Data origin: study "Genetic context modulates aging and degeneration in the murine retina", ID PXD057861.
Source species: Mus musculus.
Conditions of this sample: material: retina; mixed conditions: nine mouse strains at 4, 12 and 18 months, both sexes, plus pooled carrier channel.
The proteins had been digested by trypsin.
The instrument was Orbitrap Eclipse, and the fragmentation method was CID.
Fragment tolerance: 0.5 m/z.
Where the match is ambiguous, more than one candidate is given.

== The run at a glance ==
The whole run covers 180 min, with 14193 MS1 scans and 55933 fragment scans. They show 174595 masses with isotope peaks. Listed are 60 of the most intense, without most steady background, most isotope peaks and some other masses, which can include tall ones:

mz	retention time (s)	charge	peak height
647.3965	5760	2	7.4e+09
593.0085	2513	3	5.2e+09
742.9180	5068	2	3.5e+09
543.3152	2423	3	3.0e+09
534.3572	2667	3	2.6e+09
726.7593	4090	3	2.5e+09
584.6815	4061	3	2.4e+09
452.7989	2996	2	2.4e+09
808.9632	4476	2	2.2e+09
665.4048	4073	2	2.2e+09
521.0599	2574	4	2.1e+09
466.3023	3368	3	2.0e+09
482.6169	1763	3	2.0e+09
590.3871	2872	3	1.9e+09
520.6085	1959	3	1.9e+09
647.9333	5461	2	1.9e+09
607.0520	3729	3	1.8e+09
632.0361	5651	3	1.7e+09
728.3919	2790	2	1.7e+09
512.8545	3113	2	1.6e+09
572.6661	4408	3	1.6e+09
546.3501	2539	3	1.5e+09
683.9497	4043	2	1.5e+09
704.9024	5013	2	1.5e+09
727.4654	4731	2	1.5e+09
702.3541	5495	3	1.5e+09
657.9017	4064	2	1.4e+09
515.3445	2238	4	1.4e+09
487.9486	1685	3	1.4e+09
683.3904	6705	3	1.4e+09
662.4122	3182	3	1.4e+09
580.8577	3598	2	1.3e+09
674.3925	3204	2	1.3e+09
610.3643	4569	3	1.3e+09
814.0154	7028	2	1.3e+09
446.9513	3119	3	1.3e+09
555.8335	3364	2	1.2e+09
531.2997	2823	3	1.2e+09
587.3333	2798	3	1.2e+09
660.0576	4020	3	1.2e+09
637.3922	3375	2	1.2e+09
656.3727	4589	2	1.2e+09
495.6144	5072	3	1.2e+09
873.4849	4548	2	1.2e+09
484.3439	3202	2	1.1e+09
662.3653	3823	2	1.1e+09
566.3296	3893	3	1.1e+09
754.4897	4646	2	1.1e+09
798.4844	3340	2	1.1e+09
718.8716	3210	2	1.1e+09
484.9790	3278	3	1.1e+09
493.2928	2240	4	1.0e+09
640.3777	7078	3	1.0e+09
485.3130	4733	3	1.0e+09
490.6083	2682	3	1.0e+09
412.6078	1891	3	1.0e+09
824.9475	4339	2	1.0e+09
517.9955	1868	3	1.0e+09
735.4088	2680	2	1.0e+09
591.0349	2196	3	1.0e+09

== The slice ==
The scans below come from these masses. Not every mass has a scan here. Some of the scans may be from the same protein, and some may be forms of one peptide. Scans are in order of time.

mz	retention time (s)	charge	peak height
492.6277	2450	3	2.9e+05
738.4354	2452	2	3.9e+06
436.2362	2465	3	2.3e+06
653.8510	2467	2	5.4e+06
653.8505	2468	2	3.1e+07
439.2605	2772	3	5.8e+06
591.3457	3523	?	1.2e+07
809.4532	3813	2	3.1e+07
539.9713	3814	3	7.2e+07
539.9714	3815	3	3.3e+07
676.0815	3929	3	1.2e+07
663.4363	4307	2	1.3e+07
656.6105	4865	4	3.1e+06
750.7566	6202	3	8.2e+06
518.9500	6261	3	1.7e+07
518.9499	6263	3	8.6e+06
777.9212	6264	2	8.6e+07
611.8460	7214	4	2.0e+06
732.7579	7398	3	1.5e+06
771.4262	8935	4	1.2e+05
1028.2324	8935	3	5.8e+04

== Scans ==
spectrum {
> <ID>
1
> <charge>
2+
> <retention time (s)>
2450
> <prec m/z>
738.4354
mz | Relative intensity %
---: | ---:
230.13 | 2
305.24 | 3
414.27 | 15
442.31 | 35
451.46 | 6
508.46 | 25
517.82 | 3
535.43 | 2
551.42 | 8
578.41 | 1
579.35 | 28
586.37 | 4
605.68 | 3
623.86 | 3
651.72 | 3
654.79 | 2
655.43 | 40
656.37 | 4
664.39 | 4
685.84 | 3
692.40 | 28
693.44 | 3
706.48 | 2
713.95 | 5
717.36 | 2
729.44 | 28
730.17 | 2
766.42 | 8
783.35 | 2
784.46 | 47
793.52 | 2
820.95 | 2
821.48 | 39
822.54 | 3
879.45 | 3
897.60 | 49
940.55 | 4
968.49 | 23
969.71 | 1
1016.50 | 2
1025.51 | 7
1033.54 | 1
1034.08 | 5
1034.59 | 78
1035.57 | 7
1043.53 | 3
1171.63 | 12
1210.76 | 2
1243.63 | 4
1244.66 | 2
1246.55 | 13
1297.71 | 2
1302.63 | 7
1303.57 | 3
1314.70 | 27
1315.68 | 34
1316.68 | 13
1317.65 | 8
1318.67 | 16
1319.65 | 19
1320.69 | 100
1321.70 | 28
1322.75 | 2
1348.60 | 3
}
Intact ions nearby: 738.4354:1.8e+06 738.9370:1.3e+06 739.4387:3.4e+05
Candidate: [TMTpro]-HHLEFGK[TMTpro]
Assignment confidence: 0.99
From: Rod cGMP-specific 3',5'-cyclic phosphodiesterase subunit alpha (Pde6a, P27664) (or a close relative)
Fragment annotation: y1 at 451.46; y2 at 508.46; y3 at 655.43; y4 at 784.46; y5 at 897.60; y6 at 1034.59; y6 2+ at 517.82; b1 at 442.31; b2 at 579.35; b3 at 692.40; b4 at 821.48; b5 at 968.49; b6 at 1025.51; y4-H2O at 766.42; y5-H2O at 879.45; a1 at 414.27; a2 at 551.42; a3 at 664.39; a5 at 940.55; prec-H2O 2+ at 729.44; y3 13C at 656.37; b3 13C at 693.44; b4 13C at 822.54; y6 13C at 1035.57

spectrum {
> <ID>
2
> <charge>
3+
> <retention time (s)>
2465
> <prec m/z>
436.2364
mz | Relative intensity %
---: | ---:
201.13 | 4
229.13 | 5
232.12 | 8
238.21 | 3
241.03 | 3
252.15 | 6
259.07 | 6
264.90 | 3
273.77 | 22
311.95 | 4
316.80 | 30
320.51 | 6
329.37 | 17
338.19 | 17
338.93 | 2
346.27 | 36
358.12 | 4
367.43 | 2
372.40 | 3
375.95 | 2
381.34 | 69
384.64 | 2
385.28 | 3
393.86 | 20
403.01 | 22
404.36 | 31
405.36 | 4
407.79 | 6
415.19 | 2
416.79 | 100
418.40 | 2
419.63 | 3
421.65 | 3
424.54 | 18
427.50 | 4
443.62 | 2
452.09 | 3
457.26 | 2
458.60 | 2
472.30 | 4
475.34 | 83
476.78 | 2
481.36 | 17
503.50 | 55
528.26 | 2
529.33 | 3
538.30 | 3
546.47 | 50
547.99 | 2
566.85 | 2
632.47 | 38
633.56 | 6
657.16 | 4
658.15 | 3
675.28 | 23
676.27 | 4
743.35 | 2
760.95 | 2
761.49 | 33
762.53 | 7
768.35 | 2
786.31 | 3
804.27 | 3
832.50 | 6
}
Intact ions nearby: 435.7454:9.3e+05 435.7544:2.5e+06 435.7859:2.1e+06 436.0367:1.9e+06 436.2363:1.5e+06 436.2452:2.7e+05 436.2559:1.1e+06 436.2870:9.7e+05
Candidate: [TMTpro]-VVEEAENGR
Assignment confidence: 0.99
From: Prothymosin alpha (Ptma, P26350)
Fragment annotation: y2 at 232.12; y3 at 346.27; y4 at 475.34; y4 2+ at 238.21; y5 at 546.47; y5 2+ at 273.77; y6 at 675.28; y6 2+ at 338.19; y7 2+ at 403.01; b1 at 404.36; b2 at 503.50; b3 at 632.47; b3 2+ at 316.80; b4 at 761.49; b4 2+ at 381.34; b5 at 832.50; b5 2+ at 416.79; b6 2+ at 481.36; b8 2+ at 566.85; y7-H2O 2+ at 393.86; y6-H2O 2+ or y3-NH3 at 329.37; b1 13C at 405.36; b3 13C at 633.56; y6 13C at 676.27; b4 13C at 762.53

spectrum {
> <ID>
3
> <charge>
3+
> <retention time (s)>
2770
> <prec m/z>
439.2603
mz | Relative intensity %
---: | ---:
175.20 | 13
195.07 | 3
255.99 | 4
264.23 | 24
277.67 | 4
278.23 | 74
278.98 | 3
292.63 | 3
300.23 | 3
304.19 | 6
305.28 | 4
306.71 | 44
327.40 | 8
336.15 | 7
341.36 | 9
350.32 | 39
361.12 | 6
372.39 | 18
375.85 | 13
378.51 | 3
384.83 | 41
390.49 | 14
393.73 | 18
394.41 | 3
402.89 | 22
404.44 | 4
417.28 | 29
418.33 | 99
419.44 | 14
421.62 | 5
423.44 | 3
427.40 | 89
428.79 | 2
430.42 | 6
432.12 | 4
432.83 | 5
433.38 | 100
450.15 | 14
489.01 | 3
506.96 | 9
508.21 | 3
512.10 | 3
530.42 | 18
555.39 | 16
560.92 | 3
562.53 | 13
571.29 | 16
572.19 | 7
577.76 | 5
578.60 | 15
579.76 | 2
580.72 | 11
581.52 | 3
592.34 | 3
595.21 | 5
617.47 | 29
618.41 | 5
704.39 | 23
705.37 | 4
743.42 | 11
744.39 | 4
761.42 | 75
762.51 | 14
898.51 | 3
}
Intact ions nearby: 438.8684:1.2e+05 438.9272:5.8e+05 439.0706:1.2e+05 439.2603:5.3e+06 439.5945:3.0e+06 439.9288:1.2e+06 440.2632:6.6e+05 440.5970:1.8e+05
Candidate: [TMTpro]-LHGSSILER
Assignment confidence: 0.99
From: Rod cGMP-specific 3',5'-cyclic phosphodiesterase subunit alpha (Pde6a, P27664) (or a close relative)
Fragment annotation: y1 at 175.20; y2 at 304.19; y3 at 417.28; y4 at 530.42; y5 at 617.47; y6 at 704.39; y7 at 761.42; y8 at 898.51; b1 at 418.33; b2 at 555.39; b2 2+ at 278.23; b3 2+ at 306.71; b4 2+ at 350.32; b5 2+ at 393.73; b7 2+ at 506.96; b8 2+ at 571.29; y7-H2O at 743.42; y7-H2O 2+ at 372.39; b4-H2O 2+ at 341.36; b5-H2O 2+ at 384.83; b8-H2O 2+ at 562.53; b6 2+ or y8 2+ at 450.15; prec-H2O 3+ at 433.38; b1 13C at 419.44; y5 13C at 618.41; y6 13C at 705.37; y7 13C at 762.51

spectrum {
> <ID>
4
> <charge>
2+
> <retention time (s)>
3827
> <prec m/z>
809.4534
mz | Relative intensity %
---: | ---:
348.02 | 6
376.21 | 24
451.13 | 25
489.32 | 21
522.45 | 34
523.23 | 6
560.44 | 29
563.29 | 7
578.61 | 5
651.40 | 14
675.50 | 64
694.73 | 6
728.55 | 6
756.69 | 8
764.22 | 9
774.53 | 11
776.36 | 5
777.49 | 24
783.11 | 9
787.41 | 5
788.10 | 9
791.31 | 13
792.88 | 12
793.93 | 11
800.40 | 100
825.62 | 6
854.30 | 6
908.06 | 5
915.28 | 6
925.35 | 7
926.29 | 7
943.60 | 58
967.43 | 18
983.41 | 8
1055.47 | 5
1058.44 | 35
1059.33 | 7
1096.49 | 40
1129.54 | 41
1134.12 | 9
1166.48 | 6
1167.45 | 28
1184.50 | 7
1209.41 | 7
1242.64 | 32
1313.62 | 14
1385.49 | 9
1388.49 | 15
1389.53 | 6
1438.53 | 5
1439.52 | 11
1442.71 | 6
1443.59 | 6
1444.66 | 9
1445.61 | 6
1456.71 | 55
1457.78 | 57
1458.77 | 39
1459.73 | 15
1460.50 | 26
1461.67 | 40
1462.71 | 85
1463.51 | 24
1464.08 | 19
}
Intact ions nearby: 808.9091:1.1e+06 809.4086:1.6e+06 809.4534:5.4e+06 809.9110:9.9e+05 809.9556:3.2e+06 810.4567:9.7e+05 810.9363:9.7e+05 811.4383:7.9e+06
Candidate: [TMTpro]-ALADEYEAK[TMTpro]
Assignment confidence: 0.99
From: Rod cGMP-specific 3',5'-cyclic phosphodiesterase subunit alpha (Pde6a, P27664) (or a close relative)
Fragment annotation: y1 at 451.13; y2 at 522.45; y3 at 651.40; y5 at 943.60; y6 at 1058.44; y7 at 1129.54; y8 at 1242.64; b1 at 376.21; b2 at 489.32; b3 at 560.44; b4 at 675.50; b6 at 967.43; b7 at 1096.49; b8 at 1167.45; y5-H2O at 925.35; b5-NH3 at 787.41; a5 at 776.36; prec-H2O 2+ at 800.40; y6 13C at 1059.33

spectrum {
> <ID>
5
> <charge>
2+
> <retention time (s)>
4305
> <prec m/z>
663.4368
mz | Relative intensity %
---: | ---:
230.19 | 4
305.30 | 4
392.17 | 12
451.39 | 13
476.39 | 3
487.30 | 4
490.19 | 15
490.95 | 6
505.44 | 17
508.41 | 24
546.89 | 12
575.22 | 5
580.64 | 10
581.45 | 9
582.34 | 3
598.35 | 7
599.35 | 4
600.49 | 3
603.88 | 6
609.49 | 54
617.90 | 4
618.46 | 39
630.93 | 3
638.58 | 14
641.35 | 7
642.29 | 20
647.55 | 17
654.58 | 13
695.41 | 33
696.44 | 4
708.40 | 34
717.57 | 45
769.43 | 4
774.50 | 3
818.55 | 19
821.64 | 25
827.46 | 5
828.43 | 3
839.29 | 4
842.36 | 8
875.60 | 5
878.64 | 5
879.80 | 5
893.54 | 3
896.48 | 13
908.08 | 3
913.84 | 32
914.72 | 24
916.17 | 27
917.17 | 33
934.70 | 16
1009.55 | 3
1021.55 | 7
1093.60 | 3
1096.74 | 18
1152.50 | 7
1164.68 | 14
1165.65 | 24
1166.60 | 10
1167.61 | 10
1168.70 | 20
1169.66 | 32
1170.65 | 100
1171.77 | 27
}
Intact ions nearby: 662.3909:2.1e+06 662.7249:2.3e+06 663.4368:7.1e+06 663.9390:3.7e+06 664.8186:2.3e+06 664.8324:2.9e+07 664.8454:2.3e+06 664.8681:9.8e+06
Candidate: [TMTpro]-SLLVTGK[TMTpro]
Assignment confidence: 0.99
From: Rod cGMP-specific 3',5'-cyclic phosphodiesterase subunit alpha (Pde6a, P27664)
Fragment annotation: y1 at 451.39; y2 at 508.41; y3 at 609.49; y4 at 708.40; y5 at 821.64; y6 at 934.70; b1 at 392.17; b2 at 505.44; b3 at 618.46; b4 at 717.57; b5 at 818.55; b6 at 875.60; b2-H2O at 487.30; prec-H2O 2+ at 654.58

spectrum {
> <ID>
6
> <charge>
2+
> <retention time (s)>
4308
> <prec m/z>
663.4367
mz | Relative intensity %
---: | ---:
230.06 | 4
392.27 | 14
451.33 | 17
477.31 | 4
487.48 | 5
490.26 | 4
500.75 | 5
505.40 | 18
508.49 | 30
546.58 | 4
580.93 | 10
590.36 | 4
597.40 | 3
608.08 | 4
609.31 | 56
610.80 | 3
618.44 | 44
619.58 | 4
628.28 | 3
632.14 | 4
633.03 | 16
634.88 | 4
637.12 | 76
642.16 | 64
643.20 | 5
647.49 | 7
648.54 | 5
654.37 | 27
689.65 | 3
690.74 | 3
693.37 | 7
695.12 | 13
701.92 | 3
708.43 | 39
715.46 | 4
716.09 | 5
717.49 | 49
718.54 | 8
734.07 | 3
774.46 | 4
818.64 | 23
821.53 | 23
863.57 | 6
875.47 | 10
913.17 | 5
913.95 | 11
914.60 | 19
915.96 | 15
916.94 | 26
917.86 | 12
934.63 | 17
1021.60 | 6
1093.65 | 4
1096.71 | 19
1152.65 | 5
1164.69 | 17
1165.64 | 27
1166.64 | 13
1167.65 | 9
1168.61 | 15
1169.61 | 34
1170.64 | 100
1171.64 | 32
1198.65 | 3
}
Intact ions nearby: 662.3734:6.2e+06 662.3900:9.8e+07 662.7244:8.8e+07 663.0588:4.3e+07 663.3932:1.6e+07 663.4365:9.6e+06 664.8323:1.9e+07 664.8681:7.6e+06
The same precursor as scan 5 and at about the same time. Shared peaks include scan 5's b5, b6, y1, y2, y3, y4, y5 and y6.
Candidate: [TMTpro]-SLLVTGK[TMTpro]
Assignment confidence: 0.99
From: Rod cGMP-specific 3',5'-cyclic phosphodiesterase subunit alpha (Pde6a, P27664)
Fragment annotation: y1 at 451.33; y2 at 508.49; y3 at 609.31; y4 at 708.43; y5 at 821.53; y6 at 934.63; b1 at 392.27; b2 at 505.40; b3 at 618.44; b4 at 717.49; b5 at 818.64; b6 at 875.47; y2-H2O at 490.26; b2-H2O at 487.48; a2 at 477.31; a3 at 590.36; prec-H2O 2+ at 654.37; b3 13C at 619.58; b4 13C at 718.54

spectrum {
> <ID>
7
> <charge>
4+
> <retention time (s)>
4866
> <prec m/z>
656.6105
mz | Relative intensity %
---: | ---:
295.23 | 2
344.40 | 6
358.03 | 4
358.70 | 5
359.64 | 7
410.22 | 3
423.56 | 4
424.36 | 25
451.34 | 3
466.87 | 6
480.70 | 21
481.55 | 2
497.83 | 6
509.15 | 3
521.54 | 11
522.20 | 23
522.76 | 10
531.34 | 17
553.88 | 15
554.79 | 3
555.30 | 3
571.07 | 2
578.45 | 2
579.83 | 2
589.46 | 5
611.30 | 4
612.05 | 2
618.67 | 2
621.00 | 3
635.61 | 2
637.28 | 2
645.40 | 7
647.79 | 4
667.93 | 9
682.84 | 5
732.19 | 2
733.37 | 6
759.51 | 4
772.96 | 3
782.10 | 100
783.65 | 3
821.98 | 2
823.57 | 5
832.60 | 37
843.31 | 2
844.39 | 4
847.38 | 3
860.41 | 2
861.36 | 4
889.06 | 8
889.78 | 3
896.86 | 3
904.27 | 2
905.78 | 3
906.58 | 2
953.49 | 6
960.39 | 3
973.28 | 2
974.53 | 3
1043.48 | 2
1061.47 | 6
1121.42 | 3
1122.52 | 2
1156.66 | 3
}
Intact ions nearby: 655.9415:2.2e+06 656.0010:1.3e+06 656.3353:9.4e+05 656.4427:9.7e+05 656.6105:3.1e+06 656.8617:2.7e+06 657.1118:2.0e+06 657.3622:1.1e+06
Candidate: [TMTpro]-FHEEITPMLDGITNNRK[TMTpro]
Assignment confidence: 0.99
From: Rod cGMP-specific 3',5'-cyclic phosphodiesterase subunit alpha (Pde6a, P27664)
Fragment annotation: y1 at 451.34; y7 2+ at 553.88; y8 2+ at 611.30; y9 2+ at 667.93; y10 2+ at 733.37; y11 2+ at 782.10; y12 2+ at 832.60; y13 2+ at 889.06; y14 2+ at 953.49; b4 at 847.38; b5 at 960.39; b5 2+ at 480.70; b6 at 1061.47; b6 2+ at 531.34; b8 2+ at 645.40; b10 2+ at 759.51; b12 2+ at 844.39; b4 2+ or a1 at 424.36

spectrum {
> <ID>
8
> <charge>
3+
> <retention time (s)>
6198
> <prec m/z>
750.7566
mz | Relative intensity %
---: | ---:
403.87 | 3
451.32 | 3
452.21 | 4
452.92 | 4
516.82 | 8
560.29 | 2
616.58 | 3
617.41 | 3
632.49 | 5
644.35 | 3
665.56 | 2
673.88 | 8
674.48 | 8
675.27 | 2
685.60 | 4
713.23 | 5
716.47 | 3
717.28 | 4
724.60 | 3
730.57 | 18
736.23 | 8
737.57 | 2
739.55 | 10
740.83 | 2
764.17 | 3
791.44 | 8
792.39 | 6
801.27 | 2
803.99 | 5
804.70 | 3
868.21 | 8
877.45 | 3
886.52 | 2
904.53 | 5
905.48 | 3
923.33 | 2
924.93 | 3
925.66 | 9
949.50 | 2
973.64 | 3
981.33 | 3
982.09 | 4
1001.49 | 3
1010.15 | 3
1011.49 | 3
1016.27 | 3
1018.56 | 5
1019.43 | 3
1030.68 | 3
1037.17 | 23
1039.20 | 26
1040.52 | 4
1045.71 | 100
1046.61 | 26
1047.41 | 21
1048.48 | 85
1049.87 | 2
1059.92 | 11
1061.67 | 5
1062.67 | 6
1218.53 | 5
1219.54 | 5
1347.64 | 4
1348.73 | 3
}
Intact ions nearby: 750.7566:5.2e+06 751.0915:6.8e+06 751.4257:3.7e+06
Candidate: [TMTpro]-TLLRDESLNIFQNLNR
Assignment confidence: 0.99
From: Rod cGMP-specific 3',5'-cyclic phosphodiesterase subunit alpha (Pde6a, P27664)
Fragment annotation: y5 at 644.35; y6 at 791.44; y7 at 904.53; y8 at 1018.56; y11 at 1347.64; b3 at 632.49; b6 2+ at 516.82; b10 2+ at 730.57; b11 2+ at 803.99; b12 2+ at 868.21; y7 13C at 905.48; y8 13C at 1019.43; y11 13C at 1348.73

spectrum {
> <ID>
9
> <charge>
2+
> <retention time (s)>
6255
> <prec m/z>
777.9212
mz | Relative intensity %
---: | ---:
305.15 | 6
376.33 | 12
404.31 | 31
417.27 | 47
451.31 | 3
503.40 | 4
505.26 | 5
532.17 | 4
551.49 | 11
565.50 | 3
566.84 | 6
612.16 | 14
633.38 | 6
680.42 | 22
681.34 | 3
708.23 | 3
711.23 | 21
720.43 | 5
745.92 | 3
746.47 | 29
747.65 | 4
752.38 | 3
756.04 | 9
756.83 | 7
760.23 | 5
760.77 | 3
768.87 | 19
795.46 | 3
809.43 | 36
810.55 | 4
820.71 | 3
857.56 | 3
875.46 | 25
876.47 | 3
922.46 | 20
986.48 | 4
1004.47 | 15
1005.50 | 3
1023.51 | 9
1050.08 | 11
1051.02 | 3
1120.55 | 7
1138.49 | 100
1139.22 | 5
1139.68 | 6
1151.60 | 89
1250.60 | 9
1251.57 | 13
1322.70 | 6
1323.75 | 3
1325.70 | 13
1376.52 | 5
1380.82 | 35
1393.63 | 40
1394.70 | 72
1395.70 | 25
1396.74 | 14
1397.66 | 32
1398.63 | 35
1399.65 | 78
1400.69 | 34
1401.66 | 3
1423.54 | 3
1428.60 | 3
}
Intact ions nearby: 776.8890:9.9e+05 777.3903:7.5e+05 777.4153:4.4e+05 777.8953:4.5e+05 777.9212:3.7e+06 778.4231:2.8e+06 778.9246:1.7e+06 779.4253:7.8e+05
Candidate: [TMTpro]-VFEELTDIER
Assignment confidence: 0.99
From: Rod cGMP-specific 3',5'-cyclic phosphodiesterase subunit alpha (Pde6a, P27664) (or a close relative)
Fragment annotation: y3 at 417.27; y4 at 532.17; y5 at 633.38; y6 at 746.47; y7 at 875.46; y8 at 1004.47; y9 at 1151.60; b1 at 404.31; b2 at 551.49; b3 at 680.42; b4 at 809.43; b5 at 922.46; b6 at 1023.51; b7 at 1138.49; b8 at 1251.57; b9 at 1380.82; y7-H2O at 857.56; y8-H2O at 986.48; b7-H2O at 1120.55; a1 at 376.33; prec-H2O 2+ at 768.87; b3 13C at 681.34; y6 13C at 747.65; b4 13C at 810.55; y7 13C at 876.47

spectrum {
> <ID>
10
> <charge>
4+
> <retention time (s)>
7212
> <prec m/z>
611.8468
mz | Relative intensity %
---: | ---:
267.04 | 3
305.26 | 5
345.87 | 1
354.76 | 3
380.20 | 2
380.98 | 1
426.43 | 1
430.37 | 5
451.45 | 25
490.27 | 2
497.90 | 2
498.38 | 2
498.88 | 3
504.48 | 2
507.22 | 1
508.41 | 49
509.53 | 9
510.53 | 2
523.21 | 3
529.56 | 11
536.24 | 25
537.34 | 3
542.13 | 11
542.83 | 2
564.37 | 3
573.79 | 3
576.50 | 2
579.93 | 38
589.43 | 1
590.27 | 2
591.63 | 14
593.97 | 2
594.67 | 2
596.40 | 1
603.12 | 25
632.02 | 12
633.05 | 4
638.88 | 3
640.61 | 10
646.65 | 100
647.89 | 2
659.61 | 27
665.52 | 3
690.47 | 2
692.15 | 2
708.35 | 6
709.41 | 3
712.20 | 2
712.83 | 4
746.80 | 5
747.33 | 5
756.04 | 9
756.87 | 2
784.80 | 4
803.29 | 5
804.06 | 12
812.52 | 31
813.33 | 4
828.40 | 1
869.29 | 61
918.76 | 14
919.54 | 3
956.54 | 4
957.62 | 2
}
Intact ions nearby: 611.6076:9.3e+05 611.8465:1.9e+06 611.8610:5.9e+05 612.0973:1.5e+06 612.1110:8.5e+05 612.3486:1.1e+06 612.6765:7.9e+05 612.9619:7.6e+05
Candidate: [TMTpro]-HGFNVGQTMFSLLVTGK[TMTpro]
Assignment confidence: 0.99
From: Rod cGMP-specific 3',5'-cyclic phosphodiesterase subunit alpha (Pde6a, P27664)
Fragment annotation: y1 at 451.45; y2 at 508.41; b3 at 646.65; b5 2+ at 430.37; b9 2+ at 638.88; b12 2+ at 812.52; b13 2+ at 869.29; b14 2+ at 918.76; b11 2+ or y11-H2O 2+ at 756.04; y2 13C at 509.53

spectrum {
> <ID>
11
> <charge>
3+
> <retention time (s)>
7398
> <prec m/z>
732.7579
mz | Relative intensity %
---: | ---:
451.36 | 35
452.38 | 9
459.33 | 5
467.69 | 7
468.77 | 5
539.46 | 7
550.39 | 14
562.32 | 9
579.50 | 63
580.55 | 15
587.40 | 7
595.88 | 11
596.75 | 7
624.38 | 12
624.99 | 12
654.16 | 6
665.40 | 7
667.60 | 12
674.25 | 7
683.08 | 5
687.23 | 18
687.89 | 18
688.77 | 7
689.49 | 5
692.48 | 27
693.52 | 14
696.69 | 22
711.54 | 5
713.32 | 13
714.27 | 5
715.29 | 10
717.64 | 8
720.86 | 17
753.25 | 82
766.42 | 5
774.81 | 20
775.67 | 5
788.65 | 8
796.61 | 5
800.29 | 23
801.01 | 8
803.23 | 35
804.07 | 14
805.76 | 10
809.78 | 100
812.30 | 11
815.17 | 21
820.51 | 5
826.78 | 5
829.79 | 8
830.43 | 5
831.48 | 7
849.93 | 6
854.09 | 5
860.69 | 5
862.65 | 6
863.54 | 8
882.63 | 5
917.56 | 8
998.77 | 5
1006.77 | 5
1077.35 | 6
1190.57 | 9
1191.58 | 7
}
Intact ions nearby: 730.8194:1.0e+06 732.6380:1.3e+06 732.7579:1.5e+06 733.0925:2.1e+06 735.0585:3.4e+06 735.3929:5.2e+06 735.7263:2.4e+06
Candidate: [TMTpro]-VAELAEC[Carbamidomethyl]IGSGLIQK[TMTpro]
Assignment confidence: 0.99
From: Long-chain-fatty-acid--CoA ligase 1 (Acsl1, P41216)
Fragment annotation: y1 at 451.36; y2 at 579.50; y3 at 692.48; y4 at 805.76; y5 at 862.65; y7 at 1006.77; b4 at 717.64; b6 at 917.56; b7 2+ at 539.46; b8 at 1190.57; b8 2+ at 595.88; b9 2+ at 624.38; b12 2+ at 753.25; b13 2+ at 809.78; y2-NH3 at 562.32; b11 2+ or y10-NH3 2+ at 696.69; y1 13C at 452.38; y2 13C at 580.55; y3 13C at 693.52; b8 13C at 1191.58

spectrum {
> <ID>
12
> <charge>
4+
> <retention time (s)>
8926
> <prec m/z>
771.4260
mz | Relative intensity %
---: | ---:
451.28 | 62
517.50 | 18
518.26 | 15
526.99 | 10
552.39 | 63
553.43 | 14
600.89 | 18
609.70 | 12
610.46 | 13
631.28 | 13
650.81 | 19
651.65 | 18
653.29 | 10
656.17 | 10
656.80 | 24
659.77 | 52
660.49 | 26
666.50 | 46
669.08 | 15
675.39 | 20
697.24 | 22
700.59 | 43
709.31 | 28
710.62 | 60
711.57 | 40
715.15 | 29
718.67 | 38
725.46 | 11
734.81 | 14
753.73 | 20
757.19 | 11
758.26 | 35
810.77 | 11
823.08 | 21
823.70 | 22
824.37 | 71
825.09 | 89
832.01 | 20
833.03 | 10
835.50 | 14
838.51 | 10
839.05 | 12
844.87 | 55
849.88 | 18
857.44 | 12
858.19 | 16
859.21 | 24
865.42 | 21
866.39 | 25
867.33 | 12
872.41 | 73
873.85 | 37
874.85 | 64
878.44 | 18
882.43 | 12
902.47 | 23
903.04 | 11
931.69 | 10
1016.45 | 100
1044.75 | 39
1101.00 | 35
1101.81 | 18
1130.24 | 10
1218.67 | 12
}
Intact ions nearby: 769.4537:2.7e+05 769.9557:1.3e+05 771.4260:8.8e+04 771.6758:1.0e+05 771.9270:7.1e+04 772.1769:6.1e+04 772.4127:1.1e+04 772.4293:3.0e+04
Candidate: [TMTpro]-LVSDDLDSSLANLVGNLGIGN[Deamidated]GTTK[TMTpro]
Assignment confidence: 0.85
From: Phosphatidylinositol-binding clathrin assembly protein (Picalm, Q7M6Y3)
Fragment annotation: y1 at 451.28; y2 at 552.39; y3 at 653.29; y4 at 710.62; y6 at 882.43; y8 2+ at 526.99; y11 2+ at 669.08; y12 2+ at 718.67; y14 2+ at 832.01; b2 at 517.50; b13 2+ at 824.37; b14 2+ at 873.85; b15 2+ at 902.47; b17 2+ at 1016.45; b18 2+ at 1044.75; b19 2+ at 1101.00; b9-H2O at 1218.67; y2 13C at 553.43

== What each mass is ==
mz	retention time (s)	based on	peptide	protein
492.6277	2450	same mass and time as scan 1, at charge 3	[TMTpro]-HHLEFGK[TMTpro]	Pde6a (or a close relative)
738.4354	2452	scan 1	[TMTpro]-HHLEFGK[TMTpro]	Pde6a (or a close relative)
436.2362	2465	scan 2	[TMTpro]-VVEEAENGR	Ptma
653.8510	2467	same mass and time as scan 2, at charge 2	[TMTpro]-VVEEAENGR	Ptma
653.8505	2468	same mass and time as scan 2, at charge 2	[TMTpro]-VVEEAENGR	Ptma
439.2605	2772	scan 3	[TMTpro]-LHGSSILER	Pde6a (or a close relative)
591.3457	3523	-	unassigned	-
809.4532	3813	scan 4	[TMTpro]-ALADEYEAK[TMTpro]	Pde6a (or a close relative)
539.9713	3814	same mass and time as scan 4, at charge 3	[TMTpro]-ALADEYEAK[TMTpro]	Pde6a (or a close relative)
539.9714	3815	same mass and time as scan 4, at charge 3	[TMTpro]-ALADEYEAK[TMTpro]	Pde6a (or a close relative)
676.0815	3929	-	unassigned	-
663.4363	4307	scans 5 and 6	[TMTpro]-SLLVTGK[TMTpro]	Pde6a
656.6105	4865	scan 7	[TMTpro]-FHEEITPMLDGITNNRK[TMTpro]	Pde6a
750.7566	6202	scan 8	[TMTpro]-TLLRDESLNIFQNLNR	Pde6a
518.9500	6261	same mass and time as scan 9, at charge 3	[TMTpro]-VFEELTDIER	Pde6a (or a close relative)
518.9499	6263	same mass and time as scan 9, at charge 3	[TMTpro]-VFEELTDIER	Pde6a (or a close relative)
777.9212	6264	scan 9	[TMTpro]-VFEELTDIER	Pde6a (or a close relative)
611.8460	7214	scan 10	[TMTpro]-HGFNVGQTMFSLLVTGK[TMTpro]	Pde6a
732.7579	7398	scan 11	[TMTpro]-VAELAEC[Carbamidomethyl]IGSGLIQK[TMTpro]	Acsl1
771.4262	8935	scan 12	[TMTpro]-LVSDDLDSSLANLVGNLGIGN[Deamidated]GTTK[TMTpro]	Picalm
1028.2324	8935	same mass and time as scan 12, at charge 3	[TMTpro]-LVSDDLDSSLANLVGNLGIGN[Deamidated]GTTK[TMTpro]	Picalm

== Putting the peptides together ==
- Scans 1, 3, 4, 5, 6, 7, 8, 9 and 10: 8 peptides of Rod cGMP-specific 3',5'-cyclic phosphodiesterase subunit alpha (Pde6a, P27664). These scans cover residues 248-257, 563-579, 621-652, 791-807 and 811-819 of its 859 residues. 4 of the peptides could also come from a close relative.